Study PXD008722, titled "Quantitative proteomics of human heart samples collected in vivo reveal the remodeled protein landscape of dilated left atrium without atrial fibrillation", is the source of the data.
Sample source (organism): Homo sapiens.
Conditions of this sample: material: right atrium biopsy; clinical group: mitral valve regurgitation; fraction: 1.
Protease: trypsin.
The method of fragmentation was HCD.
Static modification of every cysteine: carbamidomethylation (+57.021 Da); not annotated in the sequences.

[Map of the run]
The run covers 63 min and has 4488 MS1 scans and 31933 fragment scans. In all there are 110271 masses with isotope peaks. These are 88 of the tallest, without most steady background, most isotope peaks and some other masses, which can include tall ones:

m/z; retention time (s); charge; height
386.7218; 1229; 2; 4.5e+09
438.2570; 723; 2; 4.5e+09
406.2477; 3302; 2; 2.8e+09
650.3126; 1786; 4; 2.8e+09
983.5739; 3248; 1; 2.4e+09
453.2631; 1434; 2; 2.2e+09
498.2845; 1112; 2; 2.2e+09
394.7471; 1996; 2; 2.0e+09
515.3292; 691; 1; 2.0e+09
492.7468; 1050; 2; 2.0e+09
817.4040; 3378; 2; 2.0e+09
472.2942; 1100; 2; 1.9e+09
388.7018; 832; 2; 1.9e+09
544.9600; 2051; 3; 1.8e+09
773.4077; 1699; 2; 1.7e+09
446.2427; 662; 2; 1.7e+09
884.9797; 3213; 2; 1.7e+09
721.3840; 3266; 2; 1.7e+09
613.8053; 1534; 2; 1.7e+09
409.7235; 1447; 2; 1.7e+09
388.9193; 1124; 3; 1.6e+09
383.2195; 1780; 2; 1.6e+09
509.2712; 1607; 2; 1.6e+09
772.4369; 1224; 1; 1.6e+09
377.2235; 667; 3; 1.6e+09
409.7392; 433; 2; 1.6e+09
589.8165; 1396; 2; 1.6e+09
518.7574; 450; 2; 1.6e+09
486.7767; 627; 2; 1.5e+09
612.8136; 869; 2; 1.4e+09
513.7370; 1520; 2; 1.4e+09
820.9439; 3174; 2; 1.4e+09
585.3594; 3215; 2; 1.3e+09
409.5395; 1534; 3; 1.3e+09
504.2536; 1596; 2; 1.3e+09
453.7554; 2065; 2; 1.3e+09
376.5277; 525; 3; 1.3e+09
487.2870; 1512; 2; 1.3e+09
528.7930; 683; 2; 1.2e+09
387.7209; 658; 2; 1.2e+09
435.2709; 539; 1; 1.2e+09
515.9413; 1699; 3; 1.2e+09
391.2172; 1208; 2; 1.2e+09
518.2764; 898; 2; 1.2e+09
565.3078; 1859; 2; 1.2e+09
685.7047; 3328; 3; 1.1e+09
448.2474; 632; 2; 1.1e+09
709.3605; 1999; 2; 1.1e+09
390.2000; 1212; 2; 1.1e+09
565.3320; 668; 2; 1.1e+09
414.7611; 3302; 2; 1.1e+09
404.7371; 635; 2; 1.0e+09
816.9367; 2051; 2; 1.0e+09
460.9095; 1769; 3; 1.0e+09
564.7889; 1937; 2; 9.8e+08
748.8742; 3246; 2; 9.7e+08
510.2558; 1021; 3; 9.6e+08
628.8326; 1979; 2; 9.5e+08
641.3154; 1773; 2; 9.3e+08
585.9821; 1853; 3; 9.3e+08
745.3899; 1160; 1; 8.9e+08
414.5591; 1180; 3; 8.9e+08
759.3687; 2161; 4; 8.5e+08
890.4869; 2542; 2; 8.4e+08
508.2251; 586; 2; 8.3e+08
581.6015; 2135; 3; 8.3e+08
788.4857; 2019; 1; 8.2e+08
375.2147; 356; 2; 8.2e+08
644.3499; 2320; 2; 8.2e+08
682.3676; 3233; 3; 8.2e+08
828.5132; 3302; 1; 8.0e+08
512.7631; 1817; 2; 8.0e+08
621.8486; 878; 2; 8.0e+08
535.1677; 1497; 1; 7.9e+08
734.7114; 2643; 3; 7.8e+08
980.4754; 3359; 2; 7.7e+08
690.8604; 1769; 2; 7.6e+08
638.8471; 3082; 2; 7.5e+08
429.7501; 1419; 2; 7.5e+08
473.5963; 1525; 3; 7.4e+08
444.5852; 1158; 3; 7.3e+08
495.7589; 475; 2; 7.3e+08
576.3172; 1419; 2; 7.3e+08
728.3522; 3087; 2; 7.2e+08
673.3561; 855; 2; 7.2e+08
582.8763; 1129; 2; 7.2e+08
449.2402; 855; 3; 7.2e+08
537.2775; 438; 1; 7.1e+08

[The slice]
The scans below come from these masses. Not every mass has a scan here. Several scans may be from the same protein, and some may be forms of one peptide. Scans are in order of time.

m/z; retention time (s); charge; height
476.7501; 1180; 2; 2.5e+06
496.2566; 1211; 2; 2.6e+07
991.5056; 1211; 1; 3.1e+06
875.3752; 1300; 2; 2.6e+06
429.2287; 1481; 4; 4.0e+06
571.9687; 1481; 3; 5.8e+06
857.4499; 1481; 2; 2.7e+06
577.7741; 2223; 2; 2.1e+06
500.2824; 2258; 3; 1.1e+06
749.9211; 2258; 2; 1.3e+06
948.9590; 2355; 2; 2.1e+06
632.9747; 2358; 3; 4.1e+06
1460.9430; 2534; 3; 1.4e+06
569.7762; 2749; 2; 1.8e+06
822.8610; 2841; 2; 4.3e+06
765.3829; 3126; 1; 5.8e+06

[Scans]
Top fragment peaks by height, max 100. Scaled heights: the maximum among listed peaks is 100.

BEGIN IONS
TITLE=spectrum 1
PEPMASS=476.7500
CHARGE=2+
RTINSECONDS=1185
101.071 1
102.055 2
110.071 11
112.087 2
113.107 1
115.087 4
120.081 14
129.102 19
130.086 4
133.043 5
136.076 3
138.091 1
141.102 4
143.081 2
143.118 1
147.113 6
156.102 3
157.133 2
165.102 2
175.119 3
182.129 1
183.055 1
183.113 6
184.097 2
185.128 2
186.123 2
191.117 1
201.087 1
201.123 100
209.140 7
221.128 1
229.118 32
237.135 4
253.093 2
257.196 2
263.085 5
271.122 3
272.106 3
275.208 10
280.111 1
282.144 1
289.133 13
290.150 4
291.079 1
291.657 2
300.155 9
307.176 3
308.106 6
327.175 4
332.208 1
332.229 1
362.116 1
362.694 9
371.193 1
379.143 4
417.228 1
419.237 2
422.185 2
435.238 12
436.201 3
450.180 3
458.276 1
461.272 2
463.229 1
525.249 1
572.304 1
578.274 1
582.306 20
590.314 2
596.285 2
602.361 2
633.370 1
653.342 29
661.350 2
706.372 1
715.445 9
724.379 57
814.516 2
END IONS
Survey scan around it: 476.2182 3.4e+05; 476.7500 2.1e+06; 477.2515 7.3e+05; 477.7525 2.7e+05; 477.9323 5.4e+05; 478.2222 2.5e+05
Fragment ions: y(1) 147.11, y(2) 275.21, y(3) 435.24, y(4) 582.31, y(4)++ 291.66, y(5) 653.34, y(5)++ 327.18, y(6) 724.38, y(6)++ 362.69, y(7)++ 419.24, b(2) 229.12, b(3) 300.16, b(4) 371.19, y(1)-H2O 129.10, y(1)-NH3 130.09, y(2)-H2O 257.20, y(3)-H2O 417.23, b(3)-H2O 282.14, a(2) 201.12, int AA-CO 115.09, int AA 143.08, int LA-CO 157.13, int LA 185.13, int FC-CO 280.11, int CK 289.13, int AAF 290.15, int FC 308.11, int AFC 379.14, int FCK 436.20, int AAFC 450.18, F immonium 120.08, C(cam) immonium 133.04
Candidate peptides:
* DLAAFCKK (0.99)

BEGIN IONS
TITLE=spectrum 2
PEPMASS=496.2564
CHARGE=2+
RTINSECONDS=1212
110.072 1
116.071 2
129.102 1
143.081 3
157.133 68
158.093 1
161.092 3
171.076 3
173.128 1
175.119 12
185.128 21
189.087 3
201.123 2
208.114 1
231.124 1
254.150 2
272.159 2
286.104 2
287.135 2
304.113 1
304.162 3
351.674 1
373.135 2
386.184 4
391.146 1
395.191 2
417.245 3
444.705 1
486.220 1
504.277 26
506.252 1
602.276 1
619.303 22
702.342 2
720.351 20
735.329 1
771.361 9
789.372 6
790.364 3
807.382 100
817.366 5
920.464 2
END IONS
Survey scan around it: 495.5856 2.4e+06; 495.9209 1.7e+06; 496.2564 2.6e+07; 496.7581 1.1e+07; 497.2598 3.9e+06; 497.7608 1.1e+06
Fragment ions: y(1) 175.12, y(2) 304.16, y(3) 417.25, y(4) 504.28, y(5) 619.30, y(6) 720.35, y(7) 807.38, y(8) 920.46, b(2) 185.13, b(3) 272.16, y(1)-NH3 158.09, y(2)-NH3 287.14, y(5)-NH3 602.28, y(6)-H2O 702.34, y(6)-H2O++ 351.67, y(7)-H2O 789.37, y(7)-NH3 790.36, y(7)-H2O++ 395.19, b(3)-H2O 254.15, a(2) 157.13, int ST-CO 161.09, int ST-H2O 171.08, int LS-CO 173.13, int ST 189.09, int LS 201.12, int STD-H2O 286.10, int STD 304.11, int STDS 391.15
Candidate peptides:
* ALSTDSIER (0.99)

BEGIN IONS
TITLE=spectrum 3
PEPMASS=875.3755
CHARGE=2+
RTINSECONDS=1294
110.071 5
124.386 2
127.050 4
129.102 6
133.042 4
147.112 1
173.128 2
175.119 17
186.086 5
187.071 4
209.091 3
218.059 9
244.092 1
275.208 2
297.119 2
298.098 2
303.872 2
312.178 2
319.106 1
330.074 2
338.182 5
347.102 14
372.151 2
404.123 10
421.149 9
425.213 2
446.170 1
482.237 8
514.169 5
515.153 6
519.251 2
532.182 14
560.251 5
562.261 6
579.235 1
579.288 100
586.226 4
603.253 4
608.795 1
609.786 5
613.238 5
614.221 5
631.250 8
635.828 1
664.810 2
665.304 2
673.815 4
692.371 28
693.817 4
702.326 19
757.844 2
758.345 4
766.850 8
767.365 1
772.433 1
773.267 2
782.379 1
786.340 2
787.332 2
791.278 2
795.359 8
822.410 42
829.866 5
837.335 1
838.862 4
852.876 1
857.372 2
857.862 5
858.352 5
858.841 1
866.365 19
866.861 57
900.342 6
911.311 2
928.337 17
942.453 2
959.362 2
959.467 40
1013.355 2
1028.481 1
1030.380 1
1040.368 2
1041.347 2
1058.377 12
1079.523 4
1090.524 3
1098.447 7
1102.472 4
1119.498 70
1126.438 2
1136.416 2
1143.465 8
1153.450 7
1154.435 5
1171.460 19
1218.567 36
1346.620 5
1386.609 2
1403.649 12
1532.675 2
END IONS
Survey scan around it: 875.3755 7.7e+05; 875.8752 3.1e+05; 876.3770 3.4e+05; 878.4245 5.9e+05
Fragment ions: none
Candidate peptides: unidentified

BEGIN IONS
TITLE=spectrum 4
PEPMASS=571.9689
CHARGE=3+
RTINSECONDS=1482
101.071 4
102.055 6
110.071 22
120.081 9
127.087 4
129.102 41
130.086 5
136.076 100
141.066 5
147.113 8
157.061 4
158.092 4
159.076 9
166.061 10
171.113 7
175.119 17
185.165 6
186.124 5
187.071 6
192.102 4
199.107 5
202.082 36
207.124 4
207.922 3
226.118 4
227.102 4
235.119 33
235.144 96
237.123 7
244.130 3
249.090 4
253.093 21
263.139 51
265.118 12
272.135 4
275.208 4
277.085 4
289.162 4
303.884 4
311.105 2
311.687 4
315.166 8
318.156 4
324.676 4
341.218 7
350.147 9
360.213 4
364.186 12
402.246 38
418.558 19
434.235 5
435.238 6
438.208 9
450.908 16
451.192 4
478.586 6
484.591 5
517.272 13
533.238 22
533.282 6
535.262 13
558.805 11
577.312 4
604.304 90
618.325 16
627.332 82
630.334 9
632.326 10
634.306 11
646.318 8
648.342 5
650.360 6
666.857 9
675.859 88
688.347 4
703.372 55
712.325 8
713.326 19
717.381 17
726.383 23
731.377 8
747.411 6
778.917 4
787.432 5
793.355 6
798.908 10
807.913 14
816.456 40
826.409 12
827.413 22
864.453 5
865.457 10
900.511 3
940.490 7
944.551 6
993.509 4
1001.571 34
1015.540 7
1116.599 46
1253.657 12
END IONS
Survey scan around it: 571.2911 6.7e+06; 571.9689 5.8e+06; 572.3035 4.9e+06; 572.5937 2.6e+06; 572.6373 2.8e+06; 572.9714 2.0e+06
Fragment ions: y(1) 175.12, y(2) 289.16, y(3) 402.25, y(4) 517.27, y(5) 604.30, y(6) 703.37, y(7) 816.46, y(8) 944.55, y(9) 1001.57, y(10) 1116.60, y(10)++ 558.81, y(11) 1253.66, y(11)++ 627.33, y(12)++ 675.86, y(12)+++ 450.91, y(13)++ 726.38, y(13)+++ 484.59, y(14)++ 807.91, b(2) 263.14, b(3) 364.19, b(6) 713.33, y(1)-NH3 158.09, y(2)-NH3 272.14, y(11)-H2O++ 618.33, y(12)-H2O++ 666.86, y(13)-H2O++ 717.38, y(14)-H2O++ 798.91, b(9)-H2O 993.51, a(2) 235.14, int TP-CO 171.11, int GK 186.12, int TP 199.11, int PH-CO 207.12, int PH 235.12, int YT-CO 237.12, int HD 253.09, int YT 265.12, int PHD 350.15, int HDGK 438.21, int TPHD 451.19, int PHDGK 535.26, int PHDGKL 648.34, H immonium 110.07, Y immonium 136.08
Candidate peptides:
* VYTPHDGKLVSDINR (0.99)

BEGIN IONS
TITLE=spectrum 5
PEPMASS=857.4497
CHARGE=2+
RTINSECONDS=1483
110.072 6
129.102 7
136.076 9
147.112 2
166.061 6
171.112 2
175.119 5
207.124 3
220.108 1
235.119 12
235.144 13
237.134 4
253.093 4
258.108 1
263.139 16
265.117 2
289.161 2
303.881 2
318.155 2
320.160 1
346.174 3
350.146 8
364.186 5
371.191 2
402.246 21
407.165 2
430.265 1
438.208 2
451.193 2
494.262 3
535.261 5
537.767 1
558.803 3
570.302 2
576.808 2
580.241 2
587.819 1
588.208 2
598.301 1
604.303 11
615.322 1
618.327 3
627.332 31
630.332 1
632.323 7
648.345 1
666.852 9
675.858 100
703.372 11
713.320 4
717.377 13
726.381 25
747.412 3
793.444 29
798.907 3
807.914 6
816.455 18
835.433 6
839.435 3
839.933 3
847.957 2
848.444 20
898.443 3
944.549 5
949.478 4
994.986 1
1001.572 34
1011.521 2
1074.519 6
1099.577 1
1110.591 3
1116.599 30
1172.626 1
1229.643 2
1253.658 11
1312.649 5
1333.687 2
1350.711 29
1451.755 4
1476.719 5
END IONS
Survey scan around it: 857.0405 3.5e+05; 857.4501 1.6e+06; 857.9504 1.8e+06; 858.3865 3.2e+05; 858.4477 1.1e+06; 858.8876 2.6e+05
Same neutral mass as scan 4, at another charge and at about the same time. The peaks in common include scan 4's y(9), y(10), y(10)++, y(11), y(11)++, y(12)++, y(13)++ and y(14)++.
Fragment ions: y(1) 175.12, y(2) 289.16, y(3) 402.25, y(5) 604.30, y(6) 703.37, y(7) 816.46, y(8) 944.55, y(9) 1001.57, y(10) 1116.60, y(10)++ 558.80, y(11) 1253.66, y(11)++ 627.33, y(12) 1350.71, y(12)++ 675.86, y(13) 1451.76, y(13)++ 726.38, y(14)++ 807.91, b(2) 263.14, b(3) 364.19, b(5) 598.30, b(6) 713.32, b(8) 898.44, b(9) 1011.52, b(10) 1110.59, b(12) 1312.65, y(10)-NH3 1099.58, y(11)-H2O++ 618.33, y(12)-NH3 1333.69, y(12)-H2O++ 666.85, y(13)-H2O++ 717.38, y(14)-H2O++ 798.91, b(3)-H2O 346.17, a(2) 235.14, a(5) 570.30, prec-H2O++ 848.44, int PH-CO 207.12, int PH 235.12, int HD 253.09, int YT 265.12, int PHD 350.15, int PHDG 407.17, int HDGK 438.21, int TPHD 451.19, int PHDGK 535.26, int PHDGKL 648.35, H immonium 110.07, Y immonium 136.08
Candidate peptides:
* VYTPHDGKLVSDINR (0.99)

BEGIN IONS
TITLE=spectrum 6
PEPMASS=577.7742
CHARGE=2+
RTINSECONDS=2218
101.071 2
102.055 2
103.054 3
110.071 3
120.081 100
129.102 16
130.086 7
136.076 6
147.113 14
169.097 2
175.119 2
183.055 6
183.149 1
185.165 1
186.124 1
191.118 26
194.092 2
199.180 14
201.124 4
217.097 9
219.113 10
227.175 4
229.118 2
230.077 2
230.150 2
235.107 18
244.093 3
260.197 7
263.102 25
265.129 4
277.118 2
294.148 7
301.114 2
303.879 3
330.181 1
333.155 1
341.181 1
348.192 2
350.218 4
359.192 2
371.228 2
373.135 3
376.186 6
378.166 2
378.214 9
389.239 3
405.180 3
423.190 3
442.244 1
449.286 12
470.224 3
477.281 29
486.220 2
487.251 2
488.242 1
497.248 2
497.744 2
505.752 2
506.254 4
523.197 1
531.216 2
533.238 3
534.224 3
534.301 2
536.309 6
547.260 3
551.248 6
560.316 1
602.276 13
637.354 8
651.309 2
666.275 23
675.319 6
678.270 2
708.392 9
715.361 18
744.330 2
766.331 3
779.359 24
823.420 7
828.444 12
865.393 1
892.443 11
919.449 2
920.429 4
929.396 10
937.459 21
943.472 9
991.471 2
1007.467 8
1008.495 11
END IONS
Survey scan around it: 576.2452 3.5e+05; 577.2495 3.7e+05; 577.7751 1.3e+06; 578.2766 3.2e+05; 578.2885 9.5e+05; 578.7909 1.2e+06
Fragment ions: y(1) 147.11, y(2) 294.15, y(3) 423.19, y(4) 551.25, y(5) 666.28, y(6) 779.36, y(7) 892.44, y(8) 1007.47, b(2) 263.10, b(3) 376.19, y(1)-H2O 129.10, y(1)-NH3 130.09, y(2)-CH4SO 230.15, y(3)-CH4SO 359.19, y(3)-H2O 405.18, y(4)-CH4SO 487.25, y(4)-H2O 533.24, y(4)-NH3 534.22, y(5)-CH4SO 602.28, y(6)-CH4SO 715.36, y(7)-CH4SO 828.44, y(8)-CH4SO 943.47, a(2) 235.11, a(3) 348.19, int IL-CO 199.18, int DI-CO 201.12, int IL 227.18, int DI 229.12, int DQ 244.09, int DQE 373.14, int LDQE 486.22, Q immonium 101.07, E immonium 102.06, F immonium 120.08
Candidate peptides:
* FDILDQEM[+15.9949]K (0.99)

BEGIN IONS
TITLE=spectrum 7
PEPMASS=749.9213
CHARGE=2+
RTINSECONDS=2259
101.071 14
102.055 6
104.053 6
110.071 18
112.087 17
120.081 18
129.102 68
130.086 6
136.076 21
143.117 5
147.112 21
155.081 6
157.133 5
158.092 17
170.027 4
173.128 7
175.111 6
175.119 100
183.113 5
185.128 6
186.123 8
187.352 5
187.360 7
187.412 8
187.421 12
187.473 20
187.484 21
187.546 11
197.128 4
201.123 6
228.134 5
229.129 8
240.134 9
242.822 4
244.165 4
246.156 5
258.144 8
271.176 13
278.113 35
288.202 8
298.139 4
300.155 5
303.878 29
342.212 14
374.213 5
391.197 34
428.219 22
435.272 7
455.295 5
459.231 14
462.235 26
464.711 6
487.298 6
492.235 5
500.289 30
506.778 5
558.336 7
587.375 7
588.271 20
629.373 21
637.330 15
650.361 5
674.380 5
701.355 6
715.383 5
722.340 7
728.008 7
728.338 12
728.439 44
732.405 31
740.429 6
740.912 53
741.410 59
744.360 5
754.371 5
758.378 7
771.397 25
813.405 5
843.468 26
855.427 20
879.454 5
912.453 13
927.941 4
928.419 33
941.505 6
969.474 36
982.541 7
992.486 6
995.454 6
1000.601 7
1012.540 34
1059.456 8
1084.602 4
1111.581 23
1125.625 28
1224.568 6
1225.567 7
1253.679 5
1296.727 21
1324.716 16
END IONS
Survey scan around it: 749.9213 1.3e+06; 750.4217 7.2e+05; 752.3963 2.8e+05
Fragment ions: y(1) 175.12, y(2) 246.16, y(3) 374.21, y(4) 487.30, y(5) 558.34, y(6) 629.37, y(7) 728.44, y(8) 843.47, y(9)++ 500.29, b(2) 201.12, b(3) 258.14, b(7) 771.40, b(9) 941.51, b(10) 1012.54, b(10)++ 506.78, b(11) 1125.63, b(12) 1253.68, b(13) 1324.72, y(1)-NH3 158.09, y(2)-NH3 229.13, y(9)-NH3 982.54, y(10)-NH3 1111.58, b(2)-H2O 183.11, b(3)-H2O 240.13, b(7)-NH3 754.37, a(2) 173.13, a(13) 1296.73, prec-H2O++ 740.91, prec-NH3++ 741.41, int GLE 300.16, Q immonium 101.07, E immonium 102.06, R-NH3 immonium 112.09
Candidate peptides:
* LSGLERDVAAIQAR (0.99)

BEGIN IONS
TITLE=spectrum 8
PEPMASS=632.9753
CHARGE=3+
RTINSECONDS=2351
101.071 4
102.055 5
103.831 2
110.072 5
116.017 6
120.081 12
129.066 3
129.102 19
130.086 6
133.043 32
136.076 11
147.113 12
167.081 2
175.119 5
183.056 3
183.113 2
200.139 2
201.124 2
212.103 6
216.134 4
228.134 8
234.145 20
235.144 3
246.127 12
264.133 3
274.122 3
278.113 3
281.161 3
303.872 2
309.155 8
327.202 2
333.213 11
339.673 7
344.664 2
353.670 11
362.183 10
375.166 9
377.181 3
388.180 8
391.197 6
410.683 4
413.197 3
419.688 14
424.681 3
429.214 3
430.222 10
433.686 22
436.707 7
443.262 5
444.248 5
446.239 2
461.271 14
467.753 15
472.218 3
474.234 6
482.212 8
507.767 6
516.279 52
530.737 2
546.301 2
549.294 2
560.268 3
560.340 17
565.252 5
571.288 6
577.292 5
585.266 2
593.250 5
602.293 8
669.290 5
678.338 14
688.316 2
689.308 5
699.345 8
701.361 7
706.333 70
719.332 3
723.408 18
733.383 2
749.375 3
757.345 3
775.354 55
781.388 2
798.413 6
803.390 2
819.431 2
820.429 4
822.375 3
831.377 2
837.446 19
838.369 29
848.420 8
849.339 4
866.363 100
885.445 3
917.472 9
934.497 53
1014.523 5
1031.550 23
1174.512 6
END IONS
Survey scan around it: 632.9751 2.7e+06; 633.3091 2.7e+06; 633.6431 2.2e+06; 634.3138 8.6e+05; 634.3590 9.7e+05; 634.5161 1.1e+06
Fragment ions: y(1) 147.11, y(2) 234.15, y(3) 333.21, y(4) 461.27, y(5) 560.34, y(6) 723.41, y(7) 837.45, y(8) 934.50, y(8)++ 467.75, y(9) 1031.55, y(9)++ 516.28, b(2) 274.12, b(3) 430.22, b(4) 577.29, b(5) 706.33, b(5)++ 353.67, b(6) 866.36, b(6)++ 433.69, b(7)++ 482.21, b(8)++ 530.74, b(9) 1174.51, b(10)++ 669.29, y(1)-H2O 129.10, y(1)-NH3 130.09, y(2)-H2O 216.13, y(4)-H2O 443.26, y(4)-NH3 444.25, y(7)-H2O 819.43, y(8)-NH3 917.47, y(9)-NH3 1014.52, y(9)-NH3++ 507.77, y(13)-H2O++ 803.39, b(3)-NH3 413.20, b(4)-NH3 560.27, b(5)-H2O 688.32, b(5)-NH3 689.31, b(5)-H2O++ 344.66, b(6)-NH3 849.34, b(6)-H2O++ 424.68, a(1) 133.04, a(2) 246.13, a(4) 549.29, a(5) 678.34, a(6) 838.37, int VQ-CO 200.14, int PN 212.10, int VQ 228.13, int NY 278.11, int PPN 309.16, int VQV 327.20, int PNY 375.17, int NYV 377.18, int YVQ 391.20, int PPNY 472.22, int PNYV 474.23, int LRFE 546.30, int PPNYV 571.29, int RFEC 593.25, int PNYVQ 602.29, int PPNYVQ 699.35, int PNYVQV 701.36, Q immonium 101.07, E immonium 102.06, F immonium 120.08, Y immonium 136.08
Candidate peptides:
* CLRFECPPNYVQVSK (0.99)

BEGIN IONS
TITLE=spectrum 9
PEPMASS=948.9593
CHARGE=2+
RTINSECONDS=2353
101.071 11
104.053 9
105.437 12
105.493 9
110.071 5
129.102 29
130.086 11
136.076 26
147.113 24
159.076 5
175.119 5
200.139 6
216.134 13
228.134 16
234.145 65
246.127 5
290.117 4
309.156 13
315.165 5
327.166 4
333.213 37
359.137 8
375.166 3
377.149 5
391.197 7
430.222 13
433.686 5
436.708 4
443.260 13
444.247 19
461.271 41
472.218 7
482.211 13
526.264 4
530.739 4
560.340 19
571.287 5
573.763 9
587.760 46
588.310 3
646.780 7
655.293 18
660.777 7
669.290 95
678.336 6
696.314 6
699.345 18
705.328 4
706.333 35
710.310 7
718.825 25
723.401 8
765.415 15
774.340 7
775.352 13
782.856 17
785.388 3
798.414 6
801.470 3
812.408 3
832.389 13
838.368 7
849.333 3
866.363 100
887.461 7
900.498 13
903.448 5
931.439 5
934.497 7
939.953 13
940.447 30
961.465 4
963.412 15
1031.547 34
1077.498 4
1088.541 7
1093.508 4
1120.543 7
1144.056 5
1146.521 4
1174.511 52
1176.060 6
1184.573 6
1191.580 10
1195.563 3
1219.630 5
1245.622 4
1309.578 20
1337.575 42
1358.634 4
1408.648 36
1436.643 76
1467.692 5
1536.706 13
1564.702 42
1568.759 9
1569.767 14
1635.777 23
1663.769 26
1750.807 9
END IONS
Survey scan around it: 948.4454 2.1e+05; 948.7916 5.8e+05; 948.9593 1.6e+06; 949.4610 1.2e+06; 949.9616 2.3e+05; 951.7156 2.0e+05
Same neutral mass as scan 8, at another charge and at about the same time. Recurring here: that scan's y(1), y(2), y(3), y(4), y(5), y(6), y(8) and y(9).
Fragment ions: y(1) 147.11, y(2) 234.15, y(3) 333.21, y(4) 461.27, y(5) 560.34, y(6) 723.40, y(8) 934.50, y(9) 1031.55, y(10) 1191.58, y(12) 1467.69, b(3) 430.22, b(5) 706.33, b(6) 866.36, b(7) 963.41, b(7)++ 482.21, b(8)++ 530.74, b(9) 1174.51, b(9)++ 587.76, b(10) 1337.58, b(10)++ 669.29, b(11) 1436.64, b(11)++ 718.83, b(12) 1564.70, b(12)++ 782.86, b(13) 1663.77, b(13)++ 832.39, b(14) 1750.81, y(1)-H2O 129.10, y(1)-NH3 130.09, y(2)-H2O 216.13, y(4)-H2O 443.26, y(4)-NH3 444.25, b(6)-NH3 849.33, b(10)-NH3++ 660.78, b(11)-NH3++ 710.31, b(12)-NH3++ 774.34, a(2) 246.13, a(5) 678.34, a(6) 838.37, a(9) 1146.52, a(10) 1309.58, a(11) 1408.65, a(12) 1536.71, a(13) 1635.78, prec-H2O++ 939.95, prec-NH3++ 940.45, int VQ-CO 200.14, int VQ 228.13, int PPN 309.16, int QVS 315.17, int PNY 375.17, int YVQ 391.20, int PPNY 472.22, int PPNYV 571.29, int PPNYVQ 699.35, Q immonium 101.07, Y immonium 136.08
Candidate peptides:
* CLRFECPPNYVQVSK (0.99)

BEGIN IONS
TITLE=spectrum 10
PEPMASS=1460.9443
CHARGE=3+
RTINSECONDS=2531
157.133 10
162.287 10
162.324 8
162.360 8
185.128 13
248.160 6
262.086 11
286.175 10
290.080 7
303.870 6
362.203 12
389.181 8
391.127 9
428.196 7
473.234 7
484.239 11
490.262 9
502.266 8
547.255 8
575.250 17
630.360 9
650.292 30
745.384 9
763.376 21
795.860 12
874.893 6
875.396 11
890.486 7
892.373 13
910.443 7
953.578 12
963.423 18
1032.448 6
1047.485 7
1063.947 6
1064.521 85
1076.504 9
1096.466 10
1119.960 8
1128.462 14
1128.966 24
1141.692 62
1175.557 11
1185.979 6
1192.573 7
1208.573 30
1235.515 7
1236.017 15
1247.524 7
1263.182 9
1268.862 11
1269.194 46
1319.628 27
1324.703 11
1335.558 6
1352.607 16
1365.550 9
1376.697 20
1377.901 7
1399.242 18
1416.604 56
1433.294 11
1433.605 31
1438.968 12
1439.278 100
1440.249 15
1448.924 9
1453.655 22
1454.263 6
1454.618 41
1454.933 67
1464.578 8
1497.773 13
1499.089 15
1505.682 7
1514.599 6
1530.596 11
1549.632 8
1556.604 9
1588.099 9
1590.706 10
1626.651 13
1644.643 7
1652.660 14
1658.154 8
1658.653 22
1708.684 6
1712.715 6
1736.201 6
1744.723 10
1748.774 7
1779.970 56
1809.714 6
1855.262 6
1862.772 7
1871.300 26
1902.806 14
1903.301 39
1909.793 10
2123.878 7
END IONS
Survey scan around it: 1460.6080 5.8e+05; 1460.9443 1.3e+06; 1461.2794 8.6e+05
Fragment ions: y(2) 248.16, y(3) 362.20, y(4) 490.26, y(5) 650.29, y(6) 763.38, y(7) 910.44, y(8)++ 484.24, y(9) 1064.52, y(10) 1192.57, y(11) 1352.61, y(12) 1453.66, y(13) 1590.71, y(13)++ 795.86, y(15) 1748.77, y(15)++ 874.89, y(18)++ 1063.95, y(19)++ 1128.46, y(20)++ 1185.98, y(21)++ 1235.52, y(26)++ 1530.60, y(27)++ 1588.10, b(2) 185.13, b(3) 286.18, b(5) 575.25, b(9) 963.42, b(10) 1076.50, b(12) 1319.63, b(14) 1505.68, b(17) 1909.79, b(19) 2123.88, b(29)++ 1658.15, y(4)-NH3 473.23, y(9)-NH3 1047.49, y(10)-NH3 1175.56, y(19)-CH4SO++ 1096.47, y(19)-NH3++ 1119.96, b(4)-H2O 428.20, a(2) 157.13, a(5) 547.26, prec-H2O+++ 1454.26, int PGYA 389.18, int TCE 391.13, int PGYAL 502.27, int PGYALK 630.36, y(15)++ 13C 875.40, y(19)++ 13C 1128.97, y(21)++ 13C 1236.02, b(29)++ 13C 1658.65
Candidate peptides:
* ALTCEPGYALKDGECEDVDECAM[+15.9949]GTHTCQPGFLCQNTK picked at isotope +2 (0.99)

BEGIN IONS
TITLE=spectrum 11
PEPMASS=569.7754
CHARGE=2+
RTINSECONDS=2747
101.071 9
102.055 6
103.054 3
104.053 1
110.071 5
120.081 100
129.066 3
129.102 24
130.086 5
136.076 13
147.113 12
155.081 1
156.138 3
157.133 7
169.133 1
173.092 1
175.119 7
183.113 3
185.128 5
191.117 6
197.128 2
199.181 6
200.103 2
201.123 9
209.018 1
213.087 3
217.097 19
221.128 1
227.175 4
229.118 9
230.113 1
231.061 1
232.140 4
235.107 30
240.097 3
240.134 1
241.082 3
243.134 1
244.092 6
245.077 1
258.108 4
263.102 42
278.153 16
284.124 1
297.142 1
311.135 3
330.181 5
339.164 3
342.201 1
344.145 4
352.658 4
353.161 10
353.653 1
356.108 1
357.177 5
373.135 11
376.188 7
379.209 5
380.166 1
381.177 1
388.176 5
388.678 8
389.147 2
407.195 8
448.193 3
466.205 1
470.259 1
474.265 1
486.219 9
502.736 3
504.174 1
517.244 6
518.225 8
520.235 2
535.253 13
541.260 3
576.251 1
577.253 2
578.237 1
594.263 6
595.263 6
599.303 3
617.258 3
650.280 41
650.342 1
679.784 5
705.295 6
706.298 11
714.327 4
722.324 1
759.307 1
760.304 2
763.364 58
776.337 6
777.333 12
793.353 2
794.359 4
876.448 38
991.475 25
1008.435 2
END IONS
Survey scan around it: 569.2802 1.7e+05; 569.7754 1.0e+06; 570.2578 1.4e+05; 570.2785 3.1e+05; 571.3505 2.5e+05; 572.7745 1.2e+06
Compared with scan 6, this peptide measures about 16.00 Da lighter. The peaks in common include that scan's b(2), b(3) and y(1). Moved by the same mass: scan 6's y(2) to 278.15, y(3) to 407.20, y(4) to 535.25, y(5) to 650.28, y(6) to 763.36.
Fragment ions: y(1) 147.11, y(2) 278.15, y(3) 407.20, y(4) 535.25, y(5) 650.28, y(6) 763.36, y(7) 876.45, y(8) 991.48, b(2) 263.10, b(3) 376.19, y(1)-H2O 129.10, y(1)-NH3 130.09, y(4)-H2O 517.24, y(4)-NH3 518.23, a(2) 235.11, int IL-CO 199.18, int DI-CO 201.12, int IL 227.18, int DI 229.12, int QE-CO 230.11, int QE-H2O 240.10, int DQ 244.09, int QE 258.11, int DIL 342.20, int LDQ 357.18, int DQE 373.14, int QEM 389.15, int ILDQ 470.26, int LDQE 486.22, int DQEM 504.17, Q immonium 101.07, E immonium 102.06, M immonium 104.05, F immonium 120.08
Candidate peptides:
* FDILDQEMK (0.99)

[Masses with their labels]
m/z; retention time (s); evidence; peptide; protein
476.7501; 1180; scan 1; DLAAFCKK; SPTB
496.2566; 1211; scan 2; ALSTDSIER; PDK1
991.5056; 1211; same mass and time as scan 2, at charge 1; ALSTDSIER; PDK1
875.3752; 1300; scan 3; unknown; -
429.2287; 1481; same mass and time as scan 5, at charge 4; VYTPHDGKLVSDINR; SPTB
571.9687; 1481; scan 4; VYTPHDGKLVSDINR; SPTB
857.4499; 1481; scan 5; VYTPHDGKLVSDINR; SPTB
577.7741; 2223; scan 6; FDILDQEM[+15.9949]K; SPTB
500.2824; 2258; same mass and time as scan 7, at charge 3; LSGLERDVAAIQAR; SPTB
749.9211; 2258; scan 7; LSGLERDVAAIQAR; SPTB
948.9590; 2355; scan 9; CLRFECPPNYVQVSK; FBLN2
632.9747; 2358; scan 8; CLRFECPPNYVQVSK; FBLN2
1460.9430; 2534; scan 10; ALTCEPGYALKDGECEDVDECAM[+15.9949]GTHTCQPGFLCQNTK picked at isotope +2; FBLN2
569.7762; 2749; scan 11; FDILDQEMK; SPTB
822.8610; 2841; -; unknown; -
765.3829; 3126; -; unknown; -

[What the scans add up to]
- Scans 1, 4, 5, 6, 7 and 11: 4 peptides of Spectrin beta chain, erythrocytic (SPTB, P11277). These scans cover residues 380-394, 730-737, 890-898 and 997-1010 of its 2137 residues.
- Scans 8, 9 and 10: 2 peptides of Fibulin-2 (FBLN2, P98095). These scans cover residues 748-785 and 1051-1065 of its 1184 residues.